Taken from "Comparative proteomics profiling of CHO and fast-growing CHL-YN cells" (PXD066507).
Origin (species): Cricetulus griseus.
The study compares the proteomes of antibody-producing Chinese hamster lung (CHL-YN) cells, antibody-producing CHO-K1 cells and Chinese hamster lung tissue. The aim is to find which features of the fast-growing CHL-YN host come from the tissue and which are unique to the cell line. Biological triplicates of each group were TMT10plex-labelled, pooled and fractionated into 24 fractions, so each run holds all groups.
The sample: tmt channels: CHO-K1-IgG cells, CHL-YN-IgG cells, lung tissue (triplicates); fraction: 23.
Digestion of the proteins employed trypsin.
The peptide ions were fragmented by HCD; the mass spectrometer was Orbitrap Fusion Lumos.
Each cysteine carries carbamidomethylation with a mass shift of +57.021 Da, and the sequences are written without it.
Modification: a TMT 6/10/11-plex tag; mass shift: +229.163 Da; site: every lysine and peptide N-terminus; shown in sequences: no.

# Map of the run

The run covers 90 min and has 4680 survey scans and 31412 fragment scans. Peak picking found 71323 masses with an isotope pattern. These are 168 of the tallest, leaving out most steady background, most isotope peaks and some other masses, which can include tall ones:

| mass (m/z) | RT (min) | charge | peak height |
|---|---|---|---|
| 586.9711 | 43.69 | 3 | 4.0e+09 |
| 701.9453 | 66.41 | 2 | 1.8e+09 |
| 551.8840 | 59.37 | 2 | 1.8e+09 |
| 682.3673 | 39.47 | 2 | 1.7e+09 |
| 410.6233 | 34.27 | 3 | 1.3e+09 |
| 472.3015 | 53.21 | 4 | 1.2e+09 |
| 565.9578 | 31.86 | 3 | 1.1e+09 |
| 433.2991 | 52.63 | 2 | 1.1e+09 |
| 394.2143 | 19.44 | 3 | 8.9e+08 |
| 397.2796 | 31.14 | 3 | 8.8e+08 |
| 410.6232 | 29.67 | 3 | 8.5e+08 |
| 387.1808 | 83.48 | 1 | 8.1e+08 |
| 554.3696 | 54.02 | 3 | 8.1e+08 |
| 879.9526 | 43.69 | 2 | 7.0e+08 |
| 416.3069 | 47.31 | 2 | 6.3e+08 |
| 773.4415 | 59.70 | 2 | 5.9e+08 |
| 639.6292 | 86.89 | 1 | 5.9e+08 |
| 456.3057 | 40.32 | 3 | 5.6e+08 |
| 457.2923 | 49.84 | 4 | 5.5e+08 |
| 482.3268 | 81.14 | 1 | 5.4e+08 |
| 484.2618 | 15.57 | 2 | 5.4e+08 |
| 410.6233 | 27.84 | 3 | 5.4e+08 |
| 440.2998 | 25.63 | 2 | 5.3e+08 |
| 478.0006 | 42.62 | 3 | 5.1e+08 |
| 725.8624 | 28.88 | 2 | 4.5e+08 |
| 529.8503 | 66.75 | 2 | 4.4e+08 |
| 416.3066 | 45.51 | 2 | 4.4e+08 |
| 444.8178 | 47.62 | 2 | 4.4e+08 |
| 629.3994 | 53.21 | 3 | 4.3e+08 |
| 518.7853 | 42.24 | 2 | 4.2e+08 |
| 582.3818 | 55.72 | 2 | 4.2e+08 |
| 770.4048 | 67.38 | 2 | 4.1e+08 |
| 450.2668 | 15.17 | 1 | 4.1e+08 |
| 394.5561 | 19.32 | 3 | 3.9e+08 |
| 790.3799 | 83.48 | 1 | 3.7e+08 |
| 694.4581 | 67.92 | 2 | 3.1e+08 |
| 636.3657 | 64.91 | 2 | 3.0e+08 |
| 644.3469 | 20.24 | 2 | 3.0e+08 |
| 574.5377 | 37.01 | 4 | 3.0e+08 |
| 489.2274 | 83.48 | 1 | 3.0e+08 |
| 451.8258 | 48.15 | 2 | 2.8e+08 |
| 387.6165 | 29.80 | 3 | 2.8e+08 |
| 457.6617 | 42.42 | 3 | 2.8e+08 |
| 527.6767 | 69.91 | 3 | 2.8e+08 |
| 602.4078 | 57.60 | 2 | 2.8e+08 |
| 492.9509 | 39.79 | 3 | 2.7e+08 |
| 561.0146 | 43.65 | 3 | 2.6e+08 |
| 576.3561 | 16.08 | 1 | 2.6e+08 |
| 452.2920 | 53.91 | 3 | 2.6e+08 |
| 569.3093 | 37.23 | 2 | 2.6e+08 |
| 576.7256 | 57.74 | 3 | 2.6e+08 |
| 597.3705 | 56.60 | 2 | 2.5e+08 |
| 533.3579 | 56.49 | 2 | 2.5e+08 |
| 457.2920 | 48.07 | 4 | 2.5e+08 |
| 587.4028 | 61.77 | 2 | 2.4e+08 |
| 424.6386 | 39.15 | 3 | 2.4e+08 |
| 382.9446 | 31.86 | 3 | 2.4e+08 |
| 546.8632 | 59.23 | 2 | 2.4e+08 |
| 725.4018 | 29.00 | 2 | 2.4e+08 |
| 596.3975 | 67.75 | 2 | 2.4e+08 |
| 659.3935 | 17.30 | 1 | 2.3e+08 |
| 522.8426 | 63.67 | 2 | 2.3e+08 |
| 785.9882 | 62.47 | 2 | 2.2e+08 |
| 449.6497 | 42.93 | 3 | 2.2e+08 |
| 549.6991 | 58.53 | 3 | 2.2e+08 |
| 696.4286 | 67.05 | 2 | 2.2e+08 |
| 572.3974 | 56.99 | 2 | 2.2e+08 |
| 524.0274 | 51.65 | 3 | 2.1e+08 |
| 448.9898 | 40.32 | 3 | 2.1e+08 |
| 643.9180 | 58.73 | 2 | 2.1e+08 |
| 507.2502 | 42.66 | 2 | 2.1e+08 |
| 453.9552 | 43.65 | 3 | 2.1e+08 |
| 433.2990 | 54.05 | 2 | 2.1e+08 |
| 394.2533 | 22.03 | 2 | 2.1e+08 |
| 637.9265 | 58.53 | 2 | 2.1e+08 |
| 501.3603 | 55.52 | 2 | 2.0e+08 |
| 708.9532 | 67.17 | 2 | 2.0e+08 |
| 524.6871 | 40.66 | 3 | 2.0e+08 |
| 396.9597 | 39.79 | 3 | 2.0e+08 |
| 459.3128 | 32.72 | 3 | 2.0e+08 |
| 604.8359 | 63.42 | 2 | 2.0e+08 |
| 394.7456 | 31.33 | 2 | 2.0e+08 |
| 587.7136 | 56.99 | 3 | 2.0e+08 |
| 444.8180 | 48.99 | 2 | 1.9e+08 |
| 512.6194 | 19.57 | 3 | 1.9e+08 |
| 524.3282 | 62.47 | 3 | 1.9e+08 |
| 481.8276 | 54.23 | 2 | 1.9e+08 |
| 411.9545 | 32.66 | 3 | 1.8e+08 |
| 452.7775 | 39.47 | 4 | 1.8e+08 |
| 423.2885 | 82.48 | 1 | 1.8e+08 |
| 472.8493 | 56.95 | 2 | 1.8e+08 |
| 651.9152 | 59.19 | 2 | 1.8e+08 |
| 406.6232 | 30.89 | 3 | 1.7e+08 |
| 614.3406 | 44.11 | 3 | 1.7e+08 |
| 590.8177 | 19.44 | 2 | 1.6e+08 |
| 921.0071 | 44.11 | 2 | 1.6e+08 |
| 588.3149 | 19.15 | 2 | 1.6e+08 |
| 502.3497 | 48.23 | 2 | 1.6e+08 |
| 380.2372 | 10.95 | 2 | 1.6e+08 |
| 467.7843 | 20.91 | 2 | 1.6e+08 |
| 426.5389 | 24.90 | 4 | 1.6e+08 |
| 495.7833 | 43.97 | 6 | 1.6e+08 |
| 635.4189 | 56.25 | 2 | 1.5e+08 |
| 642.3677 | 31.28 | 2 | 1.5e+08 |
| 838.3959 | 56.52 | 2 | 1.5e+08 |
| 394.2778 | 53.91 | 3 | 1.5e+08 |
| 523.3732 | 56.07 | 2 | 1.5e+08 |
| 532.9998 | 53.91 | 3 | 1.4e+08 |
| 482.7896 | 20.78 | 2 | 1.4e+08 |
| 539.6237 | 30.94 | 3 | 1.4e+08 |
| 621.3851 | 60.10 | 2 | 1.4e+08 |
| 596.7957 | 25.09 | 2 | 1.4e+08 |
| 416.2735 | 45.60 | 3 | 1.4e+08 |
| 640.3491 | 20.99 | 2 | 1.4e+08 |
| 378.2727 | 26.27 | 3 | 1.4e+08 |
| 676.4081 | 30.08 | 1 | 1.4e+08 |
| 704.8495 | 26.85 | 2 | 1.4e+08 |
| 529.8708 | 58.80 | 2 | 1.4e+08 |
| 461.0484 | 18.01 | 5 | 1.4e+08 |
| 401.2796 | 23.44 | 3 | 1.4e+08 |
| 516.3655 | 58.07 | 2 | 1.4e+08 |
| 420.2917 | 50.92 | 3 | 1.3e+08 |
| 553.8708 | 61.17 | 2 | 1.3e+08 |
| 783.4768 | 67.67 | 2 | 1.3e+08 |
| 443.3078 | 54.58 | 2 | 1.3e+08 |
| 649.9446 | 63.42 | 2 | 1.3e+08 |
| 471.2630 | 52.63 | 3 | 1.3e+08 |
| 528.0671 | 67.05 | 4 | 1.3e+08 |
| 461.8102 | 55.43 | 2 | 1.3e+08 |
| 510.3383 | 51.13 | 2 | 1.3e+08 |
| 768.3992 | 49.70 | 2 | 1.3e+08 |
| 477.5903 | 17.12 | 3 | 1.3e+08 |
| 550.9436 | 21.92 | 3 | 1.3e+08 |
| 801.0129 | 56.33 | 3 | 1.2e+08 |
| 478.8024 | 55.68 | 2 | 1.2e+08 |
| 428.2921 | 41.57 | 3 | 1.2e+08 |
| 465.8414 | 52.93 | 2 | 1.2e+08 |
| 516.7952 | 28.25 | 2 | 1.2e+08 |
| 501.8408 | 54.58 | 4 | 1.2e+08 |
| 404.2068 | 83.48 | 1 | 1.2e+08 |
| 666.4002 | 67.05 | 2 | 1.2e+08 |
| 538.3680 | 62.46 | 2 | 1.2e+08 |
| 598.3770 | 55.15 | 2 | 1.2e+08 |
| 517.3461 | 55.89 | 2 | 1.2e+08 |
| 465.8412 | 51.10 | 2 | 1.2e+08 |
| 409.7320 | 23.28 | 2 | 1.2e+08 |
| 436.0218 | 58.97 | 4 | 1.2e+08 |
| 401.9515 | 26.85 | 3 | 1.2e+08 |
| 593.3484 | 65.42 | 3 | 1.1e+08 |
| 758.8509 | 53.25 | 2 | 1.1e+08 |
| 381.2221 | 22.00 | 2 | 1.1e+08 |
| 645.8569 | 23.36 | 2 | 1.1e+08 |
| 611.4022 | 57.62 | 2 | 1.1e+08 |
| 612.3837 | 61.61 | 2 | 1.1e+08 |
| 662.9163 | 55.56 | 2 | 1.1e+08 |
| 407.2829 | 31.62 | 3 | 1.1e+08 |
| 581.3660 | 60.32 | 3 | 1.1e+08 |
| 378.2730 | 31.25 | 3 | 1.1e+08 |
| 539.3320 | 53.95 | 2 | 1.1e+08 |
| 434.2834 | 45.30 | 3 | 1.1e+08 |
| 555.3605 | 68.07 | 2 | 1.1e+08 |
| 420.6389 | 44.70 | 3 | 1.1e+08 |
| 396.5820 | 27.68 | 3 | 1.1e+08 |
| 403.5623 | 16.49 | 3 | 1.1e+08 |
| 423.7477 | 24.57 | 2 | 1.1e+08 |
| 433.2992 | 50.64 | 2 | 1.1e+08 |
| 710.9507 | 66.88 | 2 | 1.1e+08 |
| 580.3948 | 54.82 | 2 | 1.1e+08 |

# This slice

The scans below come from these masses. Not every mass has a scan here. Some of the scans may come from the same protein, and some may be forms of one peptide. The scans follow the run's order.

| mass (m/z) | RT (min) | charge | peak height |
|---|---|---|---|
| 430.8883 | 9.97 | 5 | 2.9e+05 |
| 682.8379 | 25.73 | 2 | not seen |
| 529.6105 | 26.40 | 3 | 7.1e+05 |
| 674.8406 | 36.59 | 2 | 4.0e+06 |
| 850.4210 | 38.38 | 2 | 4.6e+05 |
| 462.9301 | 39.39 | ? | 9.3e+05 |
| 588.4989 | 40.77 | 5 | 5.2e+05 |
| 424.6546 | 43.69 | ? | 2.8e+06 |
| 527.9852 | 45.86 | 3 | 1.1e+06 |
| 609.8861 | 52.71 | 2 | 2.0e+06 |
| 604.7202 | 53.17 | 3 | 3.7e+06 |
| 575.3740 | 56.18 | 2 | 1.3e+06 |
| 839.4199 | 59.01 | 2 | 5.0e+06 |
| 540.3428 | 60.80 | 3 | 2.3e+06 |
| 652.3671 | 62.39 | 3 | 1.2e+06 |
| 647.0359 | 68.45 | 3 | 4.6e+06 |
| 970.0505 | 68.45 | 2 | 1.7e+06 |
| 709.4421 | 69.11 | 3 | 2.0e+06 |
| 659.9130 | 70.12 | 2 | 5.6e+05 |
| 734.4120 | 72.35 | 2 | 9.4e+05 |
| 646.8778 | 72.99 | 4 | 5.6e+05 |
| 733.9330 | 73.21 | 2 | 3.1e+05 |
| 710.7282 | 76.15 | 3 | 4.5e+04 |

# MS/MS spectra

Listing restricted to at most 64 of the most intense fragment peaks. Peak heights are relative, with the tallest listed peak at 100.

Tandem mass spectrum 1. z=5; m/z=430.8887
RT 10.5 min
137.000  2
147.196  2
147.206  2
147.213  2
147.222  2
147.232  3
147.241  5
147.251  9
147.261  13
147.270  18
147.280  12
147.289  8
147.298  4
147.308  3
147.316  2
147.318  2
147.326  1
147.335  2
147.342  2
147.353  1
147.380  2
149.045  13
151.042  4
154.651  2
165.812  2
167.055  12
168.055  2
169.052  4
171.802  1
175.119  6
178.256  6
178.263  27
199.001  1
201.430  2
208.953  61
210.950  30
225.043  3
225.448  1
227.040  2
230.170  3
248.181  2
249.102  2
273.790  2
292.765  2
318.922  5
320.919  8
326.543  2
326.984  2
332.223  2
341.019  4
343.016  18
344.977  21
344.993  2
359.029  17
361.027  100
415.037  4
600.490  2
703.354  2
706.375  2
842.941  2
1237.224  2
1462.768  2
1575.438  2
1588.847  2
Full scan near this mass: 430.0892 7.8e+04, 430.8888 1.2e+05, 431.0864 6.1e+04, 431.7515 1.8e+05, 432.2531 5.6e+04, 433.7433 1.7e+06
What it could be: no confident match

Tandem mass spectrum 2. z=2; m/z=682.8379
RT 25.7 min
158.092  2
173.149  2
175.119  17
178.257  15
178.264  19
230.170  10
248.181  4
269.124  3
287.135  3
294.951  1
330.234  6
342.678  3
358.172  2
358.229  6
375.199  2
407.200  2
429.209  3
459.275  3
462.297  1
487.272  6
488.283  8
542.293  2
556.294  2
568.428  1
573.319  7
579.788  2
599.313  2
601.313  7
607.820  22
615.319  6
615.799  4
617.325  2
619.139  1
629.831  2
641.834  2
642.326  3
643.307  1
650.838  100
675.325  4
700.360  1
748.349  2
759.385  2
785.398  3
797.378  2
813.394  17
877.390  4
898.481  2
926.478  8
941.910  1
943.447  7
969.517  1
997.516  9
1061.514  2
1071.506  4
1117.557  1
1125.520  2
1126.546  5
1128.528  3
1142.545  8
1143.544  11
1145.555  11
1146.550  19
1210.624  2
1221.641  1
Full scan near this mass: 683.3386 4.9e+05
What it could be:
1. QENM[Oxidation]ELAER (confident, 99%)
Explained peaks:
y1-NH3 158.09
y1 175.12
whole tag 230.17
y2-NH3 287.14
a1 330.23
y3-NH3 358.17
b1 358.23
y3 375.20
a2 459.28
b2 487.27
y4 488.28
a3 573.32
y5-H2O 599.31
b3 601.31
y5 617.33
precursor-CH4SO^2 650.84
y6-CH4SO 700.36
b4 748.35
b5-CH4SO 813.39
b5 877.39
b6-CH4SO 926.48
y8-CH4SO 943.45
b7-CH4SO 997.52
b7 1061.51

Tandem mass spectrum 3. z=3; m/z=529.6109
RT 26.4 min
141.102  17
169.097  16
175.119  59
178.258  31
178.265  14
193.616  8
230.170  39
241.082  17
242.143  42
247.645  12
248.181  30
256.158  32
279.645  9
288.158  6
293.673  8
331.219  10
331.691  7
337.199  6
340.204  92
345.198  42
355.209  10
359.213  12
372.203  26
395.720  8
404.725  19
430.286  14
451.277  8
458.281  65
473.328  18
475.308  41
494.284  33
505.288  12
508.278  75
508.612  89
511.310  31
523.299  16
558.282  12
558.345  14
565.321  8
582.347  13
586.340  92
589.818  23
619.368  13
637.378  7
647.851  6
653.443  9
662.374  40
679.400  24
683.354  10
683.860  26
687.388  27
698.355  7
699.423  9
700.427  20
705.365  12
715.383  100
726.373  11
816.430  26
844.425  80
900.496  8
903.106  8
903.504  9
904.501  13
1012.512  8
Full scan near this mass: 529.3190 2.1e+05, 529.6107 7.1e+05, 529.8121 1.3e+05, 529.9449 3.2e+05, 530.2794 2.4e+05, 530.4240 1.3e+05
What it could be:
1. DLQEEPAPM[Oxidation]RR (confident, 99%)
Explained peaks:
y1 175.12
whole tag 230.17
y4-CH4SO^2 256.16
y4-NH3^2 279.65
y4^2 288.16
y2 331.22
y6-CH4SO^2 340.20
b1 345.20
y6^2 372.20
a2 430.29
b2 458.28
precursor-CH4SO^3 508.28
precursor-CH4SO^3+i 508.61
y4-CH4SO 511.31
y4-NH3 558.28
a3 558.35
y5-CH4SO 582.35
b3 586.34
y6-CH4SO 679.40
a4 687.39
b4-NH3 698.36
b4 715.38
y6-NH3 726.37
a5 816.43
b5 844.43
b7 1012.51

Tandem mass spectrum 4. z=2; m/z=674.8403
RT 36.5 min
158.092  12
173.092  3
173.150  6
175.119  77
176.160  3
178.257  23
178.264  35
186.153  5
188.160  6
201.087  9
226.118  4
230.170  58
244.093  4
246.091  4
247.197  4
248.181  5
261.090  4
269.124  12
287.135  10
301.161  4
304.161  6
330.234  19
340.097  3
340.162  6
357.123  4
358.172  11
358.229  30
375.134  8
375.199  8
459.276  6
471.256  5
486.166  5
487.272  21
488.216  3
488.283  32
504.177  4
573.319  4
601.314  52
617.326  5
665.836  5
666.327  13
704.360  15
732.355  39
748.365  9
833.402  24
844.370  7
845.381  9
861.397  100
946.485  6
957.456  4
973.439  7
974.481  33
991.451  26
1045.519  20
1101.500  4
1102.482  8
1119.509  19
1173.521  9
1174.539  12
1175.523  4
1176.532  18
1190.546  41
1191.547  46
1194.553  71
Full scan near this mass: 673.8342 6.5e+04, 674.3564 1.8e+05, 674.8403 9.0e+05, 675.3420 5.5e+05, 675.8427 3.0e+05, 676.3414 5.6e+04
Relative to scan 2, the neutral mass is about 16.00 Da lighter. The peaks in common include scan 2's b1, b2, b3, y1, y3, y4 and y5. Moved by the same mass: that scan's b4 to 732.36, b5 to 861.40, b7 to 1045.52.
What it could be:
1. QENMELAER (confident, 99%)
Explained peaks:
y1-NH3 158.09
AE-CO internal 173.09
y1 175.12
AE internal 201.09
whole tag 230.17
EN internal 244.09
NM internal 246.09
ME internal 261.09
y2-NH3 287.14
y2 304.16
a1 330.23
ENM-H2O internal 357.12
y3-NH3 358.17
b1 358.23
ENM internal 375.13
y3 375.20
a2 459.28
y4-NH3 471.26
b2 487.27
NMEL internal 488.22
y4 488.28
ENME internal 504.18
a3 573.32
b3 601.31
y5 617.33
precursor-H2O^2 665.84
precursor-NH3^2 666.33
a4 704.36
b4 732.36
y6 748.37
a5 833.40
b5-NH3 844.37
y7-NH3 845.38
b5 861.40
a6 946.49
b6-NH3 957.46
y8-H2O 973.44
b6 974.48
y8 991.45
b7 1045.52

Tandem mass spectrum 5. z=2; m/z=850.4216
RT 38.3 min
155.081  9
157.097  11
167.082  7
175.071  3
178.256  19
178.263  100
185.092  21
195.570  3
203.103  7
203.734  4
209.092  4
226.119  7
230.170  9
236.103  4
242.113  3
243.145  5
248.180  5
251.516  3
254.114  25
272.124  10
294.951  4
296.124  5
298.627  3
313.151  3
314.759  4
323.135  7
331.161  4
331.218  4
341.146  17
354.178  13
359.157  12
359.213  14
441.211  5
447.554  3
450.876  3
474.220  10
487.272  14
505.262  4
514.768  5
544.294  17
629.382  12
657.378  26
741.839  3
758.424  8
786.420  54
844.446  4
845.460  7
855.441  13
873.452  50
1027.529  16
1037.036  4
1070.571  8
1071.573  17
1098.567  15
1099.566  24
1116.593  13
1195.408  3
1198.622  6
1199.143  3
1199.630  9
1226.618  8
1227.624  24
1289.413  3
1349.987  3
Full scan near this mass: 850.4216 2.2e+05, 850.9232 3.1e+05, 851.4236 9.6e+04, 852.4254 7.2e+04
What it could be:
1. EQGLESPGAQPSSSP (confident, 99%)
Explained peaks:
y2-H2O 185.09
y2 203.10
PGA internal 226.12
whole tag 230.17
SPG internal 242.11
y3-H2O 272.12
QPS internal 313.15
a1 331.22
PGAQ internal 354.18
y4-H2O 359.16
b1 359.21
y5 474.22
b2 487.27
b3 544.29
a4 629.38
b4 657.38
a5 758.42
b5 786.42
a6 845.46
b6-H2O 855.44
b6 873.45
b8 1027.53
a9 1070.57
b9 1098.57
a10 1198.62
b10 1226.62

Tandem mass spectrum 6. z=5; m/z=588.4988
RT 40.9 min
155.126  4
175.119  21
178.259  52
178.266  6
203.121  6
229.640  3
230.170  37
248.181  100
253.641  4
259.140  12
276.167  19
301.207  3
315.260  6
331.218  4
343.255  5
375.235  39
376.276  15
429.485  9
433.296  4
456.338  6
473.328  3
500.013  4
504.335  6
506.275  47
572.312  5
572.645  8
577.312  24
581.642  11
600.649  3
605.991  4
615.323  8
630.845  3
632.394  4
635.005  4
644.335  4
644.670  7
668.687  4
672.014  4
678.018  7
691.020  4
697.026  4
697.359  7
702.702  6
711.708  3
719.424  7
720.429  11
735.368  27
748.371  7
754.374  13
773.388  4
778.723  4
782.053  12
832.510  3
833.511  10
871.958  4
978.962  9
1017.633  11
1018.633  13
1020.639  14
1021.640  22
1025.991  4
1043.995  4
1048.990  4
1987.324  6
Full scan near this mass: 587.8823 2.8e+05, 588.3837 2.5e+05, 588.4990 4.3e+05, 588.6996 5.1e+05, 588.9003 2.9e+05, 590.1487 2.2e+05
What it could be: no reliable match

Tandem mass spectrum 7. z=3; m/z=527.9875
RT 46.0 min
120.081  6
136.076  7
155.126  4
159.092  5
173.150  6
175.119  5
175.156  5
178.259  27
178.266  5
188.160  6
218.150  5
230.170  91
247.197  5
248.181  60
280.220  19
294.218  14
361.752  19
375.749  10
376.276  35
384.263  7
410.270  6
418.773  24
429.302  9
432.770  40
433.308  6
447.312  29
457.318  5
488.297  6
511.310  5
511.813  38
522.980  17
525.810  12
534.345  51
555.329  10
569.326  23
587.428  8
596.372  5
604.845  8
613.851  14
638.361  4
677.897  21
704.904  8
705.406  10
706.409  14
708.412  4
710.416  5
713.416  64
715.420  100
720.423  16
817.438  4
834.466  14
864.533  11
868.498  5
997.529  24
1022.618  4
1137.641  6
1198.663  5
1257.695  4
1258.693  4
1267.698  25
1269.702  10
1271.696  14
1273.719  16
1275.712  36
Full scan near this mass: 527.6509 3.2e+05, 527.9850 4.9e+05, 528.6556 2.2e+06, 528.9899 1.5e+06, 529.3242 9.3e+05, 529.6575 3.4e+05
What it could be: unidentified

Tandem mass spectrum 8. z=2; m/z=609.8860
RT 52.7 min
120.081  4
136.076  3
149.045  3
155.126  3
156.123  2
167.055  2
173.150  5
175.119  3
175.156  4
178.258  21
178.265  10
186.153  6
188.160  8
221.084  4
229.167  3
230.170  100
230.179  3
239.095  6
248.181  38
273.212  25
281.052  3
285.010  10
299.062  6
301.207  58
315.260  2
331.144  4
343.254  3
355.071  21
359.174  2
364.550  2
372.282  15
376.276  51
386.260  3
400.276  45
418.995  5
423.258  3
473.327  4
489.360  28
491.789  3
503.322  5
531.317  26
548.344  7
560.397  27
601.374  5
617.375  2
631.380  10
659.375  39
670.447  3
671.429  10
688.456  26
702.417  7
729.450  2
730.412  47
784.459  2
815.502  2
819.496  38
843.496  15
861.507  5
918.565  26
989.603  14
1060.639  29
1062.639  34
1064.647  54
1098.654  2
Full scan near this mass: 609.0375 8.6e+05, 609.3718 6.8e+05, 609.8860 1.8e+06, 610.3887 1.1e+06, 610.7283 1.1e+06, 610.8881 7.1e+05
What it could be:
1. AVMQALK (confident, 99%)
Explained peaks:
whole tag 230.17
a1 273.21
b1 301.21
MQA internal 331.14
VMQ internal 359.17
a2 372.28
y1 376.28
b2 400.28
y2 489.36
a3 503.32
b3 531.32
y3 560.40
precursor-NH3^2 601.37
a4 631.38
b4 659.38
y4-H2O 670.45
y4-NH3 671.43
y4 688.46
a5 702.42
b5 730.41
a6 815.50
y5 819.50
b6 843.50
y6 918.57

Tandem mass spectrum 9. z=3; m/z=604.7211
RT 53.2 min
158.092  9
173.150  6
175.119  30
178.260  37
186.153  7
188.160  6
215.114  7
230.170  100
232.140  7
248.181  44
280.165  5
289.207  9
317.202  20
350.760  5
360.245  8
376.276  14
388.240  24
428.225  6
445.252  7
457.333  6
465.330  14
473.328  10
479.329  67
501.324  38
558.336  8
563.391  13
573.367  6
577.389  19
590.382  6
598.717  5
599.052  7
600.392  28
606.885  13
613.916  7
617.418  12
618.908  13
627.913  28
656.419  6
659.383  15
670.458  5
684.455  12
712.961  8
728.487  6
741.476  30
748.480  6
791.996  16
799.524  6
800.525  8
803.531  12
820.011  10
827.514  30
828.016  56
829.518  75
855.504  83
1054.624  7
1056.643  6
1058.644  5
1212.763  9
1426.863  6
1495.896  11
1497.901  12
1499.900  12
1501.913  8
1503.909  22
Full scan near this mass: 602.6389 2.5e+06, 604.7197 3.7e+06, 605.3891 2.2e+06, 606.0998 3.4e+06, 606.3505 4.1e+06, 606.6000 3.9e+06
What it could be:
1. SALVKPVTINVGR (confident, 99%)
Explained peaks:
y1-NH3 158.09
y1 175.12
y2-NH3 215.11
whole tag 230.17
y2 232.14
a1 289.21
b1 317.20
a2 360.25
b2 388.24
y4-NH3 428.23
y4 445.25
VK internal 457.33
a3 473.33
b5^2 479.33
b3 501.32
y5 558.34
b7^2 577.39
precursor-H2O^3 598.72
precursor-H2O^3+i 599.05
b4 600.39
y9^2 606.89
b8-H2O^2 618.91
b8^2 627.91
y10^2 656.42
y6 659.38
b9^2 684.46
y11^2 712.96
b10^2 741.48
y12^2 748.48
y8 855.50
y9 1212.76

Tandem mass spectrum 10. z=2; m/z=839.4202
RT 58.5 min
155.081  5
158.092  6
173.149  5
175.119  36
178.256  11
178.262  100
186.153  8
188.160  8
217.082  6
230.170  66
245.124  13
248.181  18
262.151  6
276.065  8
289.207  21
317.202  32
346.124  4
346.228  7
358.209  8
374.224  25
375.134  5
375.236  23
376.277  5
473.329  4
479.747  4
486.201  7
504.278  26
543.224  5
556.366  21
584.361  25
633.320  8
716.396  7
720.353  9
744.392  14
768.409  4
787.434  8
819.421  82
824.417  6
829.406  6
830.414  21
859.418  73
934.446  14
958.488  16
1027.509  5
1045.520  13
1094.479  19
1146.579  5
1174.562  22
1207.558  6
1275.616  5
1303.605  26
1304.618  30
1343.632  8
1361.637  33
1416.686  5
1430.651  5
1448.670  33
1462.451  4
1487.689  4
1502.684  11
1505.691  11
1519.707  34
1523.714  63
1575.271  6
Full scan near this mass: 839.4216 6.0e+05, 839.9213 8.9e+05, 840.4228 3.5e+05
What it could be:
1. SGPLCDVSEELSR (confident, 99%)
Explained peaks:
GP internal 155.08
y1-NH3 158.09
y1 175.12
SE internal 217.08
whole tag 230.17
y2-NH3 245.12
y2 262.15
CD internal 276.07
a1 289.21
b1 317.20
SEE internal 346.12
a2 346.23
y3-NH3 358.21
b2 374.22
CDV internal 375.13
y3 375.24
PLCD internal 486.20
y4 504.28
a4 556.37
b4 584.36
y5 633.32
a5 716.40
y6 720.35
b5 744.39
y7 819.42
precursor-H2O^2 830.41
b6 859.42
y8 934.45
b7 958.49
b8-H2O 1027.51
b8 1045.52
y9 1094.48
b9 1174.56
y10 1207.56
a10 1275.62
b10 1303.61
y11 1304.62
y12-H2O 1343.63
y12 1361.64
b11 1416.69

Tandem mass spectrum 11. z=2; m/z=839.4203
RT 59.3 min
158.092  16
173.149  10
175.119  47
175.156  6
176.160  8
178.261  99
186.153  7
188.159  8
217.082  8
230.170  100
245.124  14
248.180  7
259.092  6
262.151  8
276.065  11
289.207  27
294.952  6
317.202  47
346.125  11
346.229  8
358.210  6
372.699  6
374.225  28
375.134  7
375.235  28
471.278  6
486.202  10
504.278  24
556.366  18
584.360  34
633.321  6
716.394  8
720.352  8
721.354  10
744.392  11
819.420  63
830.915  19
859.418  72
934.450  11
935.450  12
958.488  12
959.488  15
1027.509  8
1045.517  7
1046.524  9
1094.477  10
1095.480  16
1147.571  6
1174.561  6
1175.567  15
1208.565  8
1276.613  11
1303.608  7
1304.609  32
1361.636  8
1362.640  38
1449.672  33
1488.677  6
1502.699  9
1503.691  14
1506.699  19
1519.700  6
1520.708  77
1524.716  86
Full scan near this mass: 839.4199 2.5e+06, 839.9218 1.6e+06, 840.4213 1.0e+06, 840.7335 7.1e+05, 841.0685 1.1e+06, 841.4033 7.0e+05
Same precursor as scan 10. The peaks in common include scan 10's y4, y5, y6, y7, y8, y9, y11 and y12.
What it could be:
1. SGPLCDVSEELSR (confident, 99%)
Explained peaks:
y1-NH3 158.09
y1 175.12
SE internal 217.08
whole tag 230.17
y2-NH3 245.12
EE internal 259.09
y2 262.15
CD internal 276.07
a1 289.21
b1 317.20
SEE internal 346.13
a2 346.23
y3-NH3 358.21
b2 374.23
CDV internal 375.13
y3 375.24
b3 471.28
PLCD internal 486.20
y4 504.28
a4 556.37
b4 584.36
y5 633.32
a5 716.39
y6 720.35
b5 744.39
y7 819.42
b6 859.42
y8 934.45
y8+i 935.45
b7 958.49
b8-H2O 1027.51
b8 1045.52
b8+i 1046.52
y9 1094.48
b9 1174.56
b10 1303.61
y11 1304.61
y12 1361.64

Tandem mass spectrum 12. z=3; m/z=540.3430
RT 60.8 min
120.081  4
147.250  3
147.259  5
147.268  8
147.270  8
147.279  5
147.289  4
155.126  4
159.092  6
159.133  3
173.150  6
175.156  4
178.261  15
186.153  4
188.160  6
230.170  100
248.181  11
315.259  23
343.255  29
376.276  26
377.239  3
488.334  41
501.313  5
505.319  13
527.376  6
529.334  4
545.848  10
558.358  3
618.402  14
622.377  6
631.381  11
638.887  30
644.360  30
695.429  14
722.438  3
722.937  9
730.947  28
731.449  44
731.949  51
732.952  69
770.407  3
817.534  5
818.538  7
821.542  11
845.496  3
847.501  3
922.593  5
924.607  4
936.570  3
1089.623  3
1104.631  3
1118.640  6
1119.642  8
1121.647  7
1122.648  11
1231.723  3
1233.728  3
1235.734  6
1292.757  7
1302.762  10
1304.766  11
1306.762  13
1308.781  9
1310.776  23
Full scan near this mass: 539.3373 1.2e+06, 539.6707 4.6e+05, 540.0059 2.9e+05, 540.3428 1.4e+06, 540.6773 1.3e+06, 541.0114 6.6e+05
What it could be:
1. IWDKLEK (confident, 99%)
Explained peaks:
imm. W 159.09
whole tag 230.17
a1 315.26
b1 343.26
y1 376.28
y4^2 488.33
b4^2 501.31
y2 505.32
b2 529.33
y5^2 545.85
y3 618.40
b6^2 622.38
y6^2 638.89
b3 644.36

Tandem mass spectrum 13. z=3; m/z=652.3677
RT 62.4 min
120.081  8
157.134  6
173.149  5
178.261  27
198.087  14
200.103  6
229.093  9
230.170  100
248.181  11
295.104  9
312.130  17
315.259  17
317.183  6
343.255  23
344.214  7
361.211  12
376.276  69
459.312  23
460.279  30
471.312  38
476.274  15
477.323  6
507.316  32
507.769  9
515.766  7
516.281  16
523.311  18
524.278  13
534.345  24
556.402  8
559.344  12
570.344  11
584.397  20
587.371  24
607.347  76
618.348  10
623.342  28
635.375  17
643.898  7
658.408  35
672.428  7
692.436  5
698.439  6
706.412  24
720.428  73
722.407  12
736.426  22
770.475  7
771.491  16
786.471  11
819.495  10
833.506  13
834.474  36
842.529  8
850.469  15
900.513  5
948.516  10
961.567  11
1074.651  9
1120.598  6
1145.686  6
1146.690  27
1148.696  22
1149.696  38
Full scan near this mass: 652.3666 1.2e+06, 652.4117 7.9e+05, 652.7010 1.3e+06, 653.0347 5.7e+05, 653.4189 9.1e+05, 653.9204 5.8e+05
What it could be:
1. M[Oxidation]VFINNTALAQMK (tentative, 60%)
2. MVFINNTALAQM[Oxidation]K (doubtful, 35%)
The site of the modification is ambiguous.
Explained peaks for the leading candidate:
imm. F 120.08
whole tag 230.17
y1 376.28
b2 476.27
y2 507.32
b3-CH4SO 559.34
y3-NH3 618.35
b3 623.34
y3 635.38
b4-CH4SO 672.43
y4 706.41
b4 736.43
b5-CH4SO 786.47
y5 819.50
b5 850.47
b6-CH4SO 900.51

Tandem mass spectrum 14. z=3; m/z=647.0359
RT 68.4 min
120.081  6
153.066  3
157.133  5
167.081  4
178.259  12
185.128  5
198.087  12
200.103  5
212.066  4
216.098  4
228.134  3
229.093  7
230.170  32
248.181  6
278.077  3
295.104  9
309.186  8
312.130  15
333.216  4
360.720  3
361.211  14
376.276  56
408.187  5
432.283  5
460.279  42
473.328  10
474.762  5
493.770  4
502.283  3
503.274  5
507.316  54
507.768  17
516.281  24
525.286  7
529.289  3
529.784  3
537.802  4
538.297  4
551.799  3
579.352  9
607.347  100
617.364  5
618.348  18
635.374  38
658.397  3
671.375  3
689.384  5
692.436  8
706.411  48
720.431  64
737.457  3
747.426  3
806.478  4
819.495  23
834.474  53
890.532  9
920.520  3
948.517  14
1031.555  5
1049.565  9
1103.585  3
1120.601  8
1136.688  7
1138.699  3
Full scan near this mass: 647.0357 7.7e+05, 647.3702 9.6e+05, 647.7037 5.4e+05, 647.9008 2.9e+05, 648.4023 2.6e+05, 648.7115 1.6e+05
What it could be:
1. MVFINNTALAQMK (confident, 99%)
Explained peaks:
imm. F 120.08
AL-CO internal 157.13
AL internal 185.13
NT-H2O internal 198.09
AQ internal 200.10
NT internal 216.10
IN internal 228.13
NN internal 229.09
whole tag 230.17
a1 333.22
b1 361.21
y1 376.28
a2 432.28
b2 460.28
y2 507.32
a3 579.35
b3 607.35
y3-H2O 617.36
y3-NH3 618.35
y3 635.37
y4-NH3 689.38
a4 692.44
y4 706.41
b4 720.43
a5 806.48
y5 819.50
b5 834.47
y6 890.53
a6 920.52
b6 948.52
b7-H2O 1031.56
b7 1049.57
b8-NH3 1103.59
b8 1120.60

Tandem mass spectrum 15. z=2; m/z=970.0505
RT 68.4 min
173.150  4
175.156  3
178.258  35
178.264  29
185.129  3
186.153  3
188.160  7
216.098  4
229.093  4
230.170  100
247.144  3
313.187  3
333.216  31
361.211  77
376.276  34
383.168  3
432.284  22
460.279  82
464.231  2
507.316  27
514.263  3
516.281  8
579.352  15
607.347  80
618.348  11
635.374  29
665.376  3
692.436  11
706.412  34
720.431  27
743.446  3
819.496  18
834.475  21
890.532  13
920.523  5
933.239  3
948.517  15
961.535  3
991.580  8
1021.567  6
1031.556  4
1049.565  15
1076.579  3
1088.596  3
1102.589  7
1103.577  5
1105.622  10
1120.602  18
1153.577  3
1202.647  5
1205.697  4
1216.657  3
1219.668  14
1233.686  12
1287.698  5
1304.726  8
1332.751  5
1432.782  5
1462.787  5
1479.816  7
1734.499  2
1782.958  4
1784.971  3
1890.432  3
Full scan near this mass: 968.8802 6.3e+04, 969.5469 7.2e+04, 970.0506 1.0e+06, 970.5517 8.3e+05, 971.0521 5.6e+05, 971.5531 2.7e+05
The same neutral mass as scan 14, at another charge and at about the same time. Shared peaks include that scan's b7, b8, y1, y2, y3, y4, y5 and y6.
What it could be:
1. MVFINNTALAQMK (confident, 99%)
Explained peaks:
AL internal 185.13
NT internal 216.10
NN internal 229.09
whole tag 230.17
VF internal 247.14
LAQ internal 313.19
a1 333.22
b1 361.21
y1 376.28
a2 432.28
b2 460.28
y2 507.32
a3 579.35
b3 607.35
y3-NH3 618.35
y3 635.37
a4 692.44
y4 706.41
b4 720.43
y5 819.50
b5 834.48
y6 890.53
a6 920.52
b6 948.52
precursor-NH3^2 961.54
y7 991.58
a7 1021.57
b7-H2O 1031.56
b7 1049.57
y8-NH3 1088.60
b8-H2O 1102.59
b8-NH3 1103.58
y8 1105.62
b8 1120.60
y9-NH3 1202.65
a9 1205.70
b9-NH3 1216.66
y9 1219.67
b9 1233.69
b10-NH3 1287.70
b10 1304.73
y10 1332.75
b11 1432.78
y11-NH3 1462.79
y11 1479.82

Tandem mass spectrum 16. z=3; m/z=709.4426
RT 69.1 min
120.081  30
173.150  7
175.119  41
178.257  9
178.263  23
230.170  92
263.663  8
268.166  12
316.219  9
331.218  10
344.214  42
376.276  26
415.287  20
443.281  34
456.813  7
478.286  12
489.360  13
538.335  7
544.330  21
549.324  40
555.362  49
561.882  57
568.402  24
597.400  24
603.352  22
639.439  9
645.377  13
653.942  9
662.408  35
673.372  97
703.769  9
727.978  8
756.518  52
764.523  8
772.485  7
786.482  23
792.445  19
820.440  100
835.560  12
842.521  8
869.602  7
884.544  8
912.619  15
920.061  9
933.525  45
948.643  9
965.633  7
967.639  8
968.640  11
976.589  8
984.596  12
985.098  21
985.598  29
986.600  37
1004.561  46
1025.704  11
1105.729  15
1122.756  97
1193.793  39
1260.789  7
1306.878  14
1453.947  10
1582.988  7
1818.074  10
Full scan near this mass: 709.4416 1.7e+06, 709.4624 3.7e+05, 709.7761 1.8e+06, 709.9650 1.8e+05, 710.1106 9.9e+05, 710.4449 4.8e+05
What it could be:
1. NVTEFLAPLKPVAIR (confident, 99%)
Explained peaks:
imm. F 120.08
y1 175.12
whole tag 230.17
PVA internal 268.17
a1 316.22
b1 344.21
a2 415.29
b2 443.28
y6^2 456.81
y5-NH3 538.34
b3 544.33
y5 555.36
y8^2 561.88
PLK internal 568.40
y9^2 597.40
APLK internal 639.44
a4 645.38
y10^2 653.94
b4 673.37
precursor-NH3^3 703.77
PLKPV internal 764.52
b10^2 786.48
a5 792.45
b5 820.44
PLKPVA internal 835.56
y13^2 842.52
b12^2 884.54
y6 912.62
b13^2 920.06
b6 933.53
b7 1004.56
y7 1025.70
y8-NH3 1105.73
y8 1122.76
y9 1193.79
y10 1306.88
y11 1453.95
y12 1582.99

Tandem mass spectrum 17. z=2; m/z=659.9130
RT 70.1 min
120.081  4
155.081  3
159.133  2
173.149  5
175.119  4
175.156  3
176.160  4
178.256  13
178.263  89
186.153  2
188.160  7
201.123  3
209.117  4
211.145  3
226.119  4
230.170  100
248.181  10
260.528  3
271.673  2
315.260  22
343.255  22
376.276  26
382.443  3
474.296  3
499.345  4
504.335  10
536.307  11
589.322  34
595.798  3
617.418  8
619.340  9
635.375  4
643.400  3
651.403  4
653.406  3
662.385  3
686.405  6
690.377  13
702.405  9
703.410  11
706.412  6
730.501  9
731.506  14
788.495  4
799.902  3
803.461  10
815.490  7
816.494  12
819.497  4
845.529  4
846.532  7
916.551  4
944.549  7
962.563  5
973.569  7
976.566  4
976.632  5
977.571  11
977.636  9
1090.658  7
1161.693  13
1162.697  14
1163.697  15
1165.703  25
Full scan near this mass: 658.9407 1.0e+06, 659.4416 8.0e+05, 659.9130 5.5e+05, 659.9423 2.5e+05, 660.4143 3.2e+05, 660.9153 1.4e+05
What it could be:
1. LMDLLQK (confident, 99%)
Explained peaks:
whole tag 230.17
a1 315.26
b1 343.26
y1 376.28
b2 474.30
y2 504.34
b3 589.32
y3 617.42
precursor-NH3^2 651.40
b4 702.41
y4 730.50
b5 815.49
y5 845.53
y6 976.57

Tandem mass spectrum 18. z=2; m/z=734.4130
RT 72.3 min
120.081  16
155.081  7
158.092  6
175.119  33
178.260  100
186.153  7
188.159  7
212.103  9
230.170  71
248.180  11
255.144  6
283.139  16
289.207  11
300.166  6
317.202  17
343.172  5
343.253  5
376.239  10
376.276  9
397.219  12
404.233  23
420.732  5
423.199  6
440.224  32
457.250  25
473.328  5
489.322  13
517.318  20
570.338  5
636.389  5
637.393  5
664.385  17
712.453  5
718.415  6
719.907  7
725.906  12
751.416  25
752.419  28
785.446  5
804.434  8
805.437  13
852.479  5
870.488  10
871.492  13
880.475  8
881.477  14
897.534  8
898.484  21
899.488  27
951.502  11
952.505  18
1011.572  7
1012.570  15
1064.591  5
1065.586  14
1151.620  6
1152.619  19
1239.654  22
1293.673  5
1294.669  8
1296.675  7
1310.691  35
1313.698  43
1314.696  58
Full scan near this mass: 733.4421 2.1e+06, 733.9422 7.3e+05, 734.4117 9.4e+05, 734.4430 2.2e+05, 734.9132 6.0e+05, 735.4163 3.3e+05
What it could be:
1. SSLFSFLPGGAR (confident, 99%)
Explained peaks:
imm. F 120.08
y1-NH3 158.09
y1 175.12
PGG internal 212.10
whole tag 230.17
PGGA internal 283.14
a1 289.21
b1 317.20
y4-NH3 343.17
a2 376.24
b2 404.23
y5-NH3 440.22
y5 457.25
a3 489.32
b3 517.32
y6 570.34
a4 636.39
b4 664.39
b5 751.42
y8 804.43
a6 870.49
b6-H2O 880.48
b6 898.48
y9 951.50
b7 1011.57
y10 1064.59
y11 1151.62

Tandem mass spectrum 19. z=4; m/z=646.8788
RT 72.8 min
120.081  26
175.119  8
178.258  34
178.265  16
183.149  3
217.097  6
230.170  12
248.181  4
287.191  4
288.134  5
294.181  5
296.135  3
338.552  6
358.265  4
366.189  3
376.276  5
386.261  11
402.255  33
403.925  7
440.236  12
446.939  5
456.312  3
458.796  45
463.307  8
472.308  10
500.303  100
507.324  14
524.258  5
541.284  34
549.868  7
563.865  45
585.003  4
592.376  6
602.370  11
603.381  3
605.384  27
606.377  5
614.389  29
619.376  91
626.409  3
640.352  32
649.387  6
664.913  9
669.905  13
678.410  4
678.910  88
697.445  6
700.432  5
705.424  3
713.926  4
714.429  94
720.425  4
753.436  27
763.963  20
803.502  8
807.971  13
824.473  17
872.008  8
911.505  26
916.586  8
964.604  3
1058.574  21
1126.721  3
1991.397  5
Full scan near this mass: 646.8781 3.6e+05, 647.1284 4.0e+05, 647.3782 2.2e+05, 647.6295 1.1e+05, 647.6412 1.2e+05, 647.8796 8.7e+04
What it could be:
1. TKDLPITEAVFSALVTGHAR (confident, 99%)
Explained peaks:
imm. F 120.08
y1 175.12
whole tag 230.17
TGH internal 296.14
y3-NH3 366.19
b3^2 402.26
y4 440.24
b4^2 458.80
b5^2 507.32
y5-NH3 524.26
y5 541.28
b6^2 563.87
b7-H2O^2 605.38
b7^2 614.39
y6 640.35
b8-H2O^2 669.91
b8^2 678.91
b9-H2O^2 705.42
b9^2 714.43
y7 753.44
b10^2 763.96
b3 803.50
y8 824.47
b12-H2O^2 872.01
y9 911.51
b4 916.59
y10 1058.57
b6 1126.72

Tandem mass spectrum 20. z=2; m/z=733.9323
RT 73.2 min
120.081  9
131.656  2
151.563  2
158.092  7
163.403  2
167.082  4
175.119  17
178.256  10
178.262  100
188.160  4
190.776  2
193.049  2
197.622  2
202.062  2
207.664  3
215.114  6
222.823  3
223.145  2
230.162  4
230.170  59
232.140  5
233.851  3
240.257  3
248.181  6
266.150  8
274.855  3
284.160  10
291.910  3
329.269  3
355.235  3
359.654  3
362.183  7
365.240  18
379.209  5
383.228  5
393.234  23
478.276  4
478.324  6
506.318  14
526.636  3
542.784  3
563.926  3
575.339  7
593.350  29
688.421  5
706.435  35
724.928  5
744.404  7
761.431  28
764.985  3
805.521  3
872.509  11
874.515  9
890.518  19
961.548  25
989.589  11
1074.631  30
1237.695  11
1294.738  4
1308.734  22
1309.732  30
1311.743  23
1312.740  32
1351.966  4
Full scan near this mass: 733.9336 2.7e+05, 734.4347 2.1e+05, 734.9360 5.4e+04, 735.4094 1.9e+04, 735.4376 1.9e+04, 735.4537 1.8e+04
What it could be:
1. YLSLPSVVFGR (confident, 99%)
Explained peaks:
imm. F 120.08
y1-NH3 158.09
y1 175.12
y2-NH3 215.11
whole tag 230.17
y2 232.14
PSV-H2O internal 266.15
PSV internal 284.16
y3-NH3 362.18
a1 365.24
y3 379.21
PSVV internal 383.23
b1 393.23
y4 478.28
a2 478.32
b2 506.32
b3-H2O 575.34
b3 593.35
b4-H2O 688.42
b4 706.44
precursor-H2O^2 724.93
y7-NH3 744.40
y7 761.43
b6-H2O 872.51
y8 874.52
b6 890.52
y9 961.55
b7 989.59
y10 1074.63

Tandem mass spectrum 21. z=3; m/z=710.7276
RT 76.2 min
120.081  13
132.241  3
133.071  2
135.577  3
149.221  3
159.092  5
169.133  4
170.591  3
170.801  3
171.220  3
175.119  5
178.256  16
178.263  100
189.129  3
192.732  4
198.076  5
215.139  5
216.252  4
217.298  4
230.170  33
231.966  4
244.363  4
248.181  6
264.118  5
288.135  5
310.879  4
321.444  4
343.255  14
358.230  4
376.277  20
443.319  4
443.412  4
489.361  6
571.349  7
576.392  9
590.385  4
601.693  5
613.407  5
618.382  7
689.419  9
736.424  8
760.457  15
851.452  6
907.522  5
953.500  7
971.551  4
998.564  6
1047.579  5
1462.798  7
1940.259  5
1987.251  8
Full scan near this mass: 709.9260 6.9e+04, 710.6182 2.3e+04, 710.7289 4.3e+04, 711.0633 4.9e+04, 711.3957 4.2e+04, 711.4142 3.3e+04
What it could be:
1. QLFAAFGTLTDCSLK (confident, 99%)
Explained peaks:
imm. F 120.08
whole tag 230.17
b1 358.23
y1 376.28
a2 443.32
y2 489.36
y3 576.39
a3 590.39
b3 618.38
b4 689.42
y4 736.42
b5 760.46
y5 851.45
b6 907.52
b8-H2O 1047.58

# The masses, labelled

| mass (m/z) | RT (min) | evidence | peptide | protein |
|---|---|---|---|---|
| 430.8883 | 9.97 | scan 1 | unknown | - |
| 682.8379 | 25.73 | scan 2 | QENM[Oxidation]ELAER | Txlna |
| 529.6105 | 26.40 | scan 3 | DLQEEPAPM[Oxidation]RR | Lrpprc |
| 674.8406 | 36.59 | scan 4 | QENMELAER | Txlna |
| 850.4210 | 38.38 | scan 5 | EQGLESPGAQPSSSP | Txlna |
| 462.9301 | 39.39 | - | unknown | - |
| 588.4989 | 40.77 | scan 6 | unknown | - |
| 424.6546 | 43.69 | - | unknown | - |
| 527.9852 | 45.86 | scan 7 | unknown | - |
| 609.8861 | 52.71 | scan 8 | AVMQALK | Lrpprc |
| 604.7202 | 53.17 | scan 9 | SALVKPVTINVGR | Probable ATP-dependent RNA helicase DDX41 (A0A061IEE5) |
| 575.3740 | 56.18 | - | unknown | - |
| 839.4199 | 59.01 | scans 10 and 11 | SGPLCDVSEELSR | Txlna |
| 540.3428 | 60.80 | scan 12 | IWDKLEK | Lrpprc |
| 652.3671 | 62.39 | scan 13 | M[Oxidation]VFINNTALAQMK (site uncertain) | Lrpprc |
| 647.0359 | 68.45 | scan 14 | MVFINNTALAQMK | Lrpprc |
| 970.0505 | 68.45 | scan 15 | MVFINNTALAQMK | Lrpprc |
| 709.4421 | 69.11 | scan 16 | NVTEFLAPLKPVAIR | Rbm19 |
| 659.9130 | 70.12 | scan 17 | LMDLLQK | Probable ATP-dependent RNA helicase DDX41 (A0A061IEE5) |
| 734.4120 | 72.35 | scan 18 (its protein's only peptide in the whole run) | SSLFSFLPGGAR | Gfer (rests on one peptide) |
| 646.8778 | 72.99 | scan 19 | TKDLPITEAVFSALVTGHAR | Lrpprc |
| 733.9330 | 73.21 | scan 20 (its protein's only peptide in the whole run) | YLSLPSVVFGR | UDP-glucuronosyltransferase (G3IET7) (rests on one peptide) |
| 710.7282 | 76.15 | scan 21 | QLFAAFGTLTDCSLK | Rbm19 |

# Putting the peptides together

- Scans 2, 4, 5, 10 and 11: 3 peptides of Alpha-taxilin (Txlna, G3H949). These scans cover residues 64-76, 300-308 and 513-527 of its 557 residues.
- Scans 3, 8, 12, 13, 14, 15 and 19: 5 peptides of Leucine-rich PPR motif-containing protein, mitochondrial (Lrpprc, G3GV47). These scans cover residues 67-77, 148-154, 224-243, 424-430 and 1175-1187 of its 1392 residues.
- Scans 9 and 17: 2 peptides of Probable ATP-dependent RNA helicase DDX41 (H671_3g8826, A0A061IEE5). These scans cover residues 324-330 and 408-420 of its 642 residues.
- Scans 16 and 21: 2 peptides of Probable RNA-binding protein 19 (Rbm19, G3GU41). These scans cover residues 20-34 and 308-322 of its 954 residues.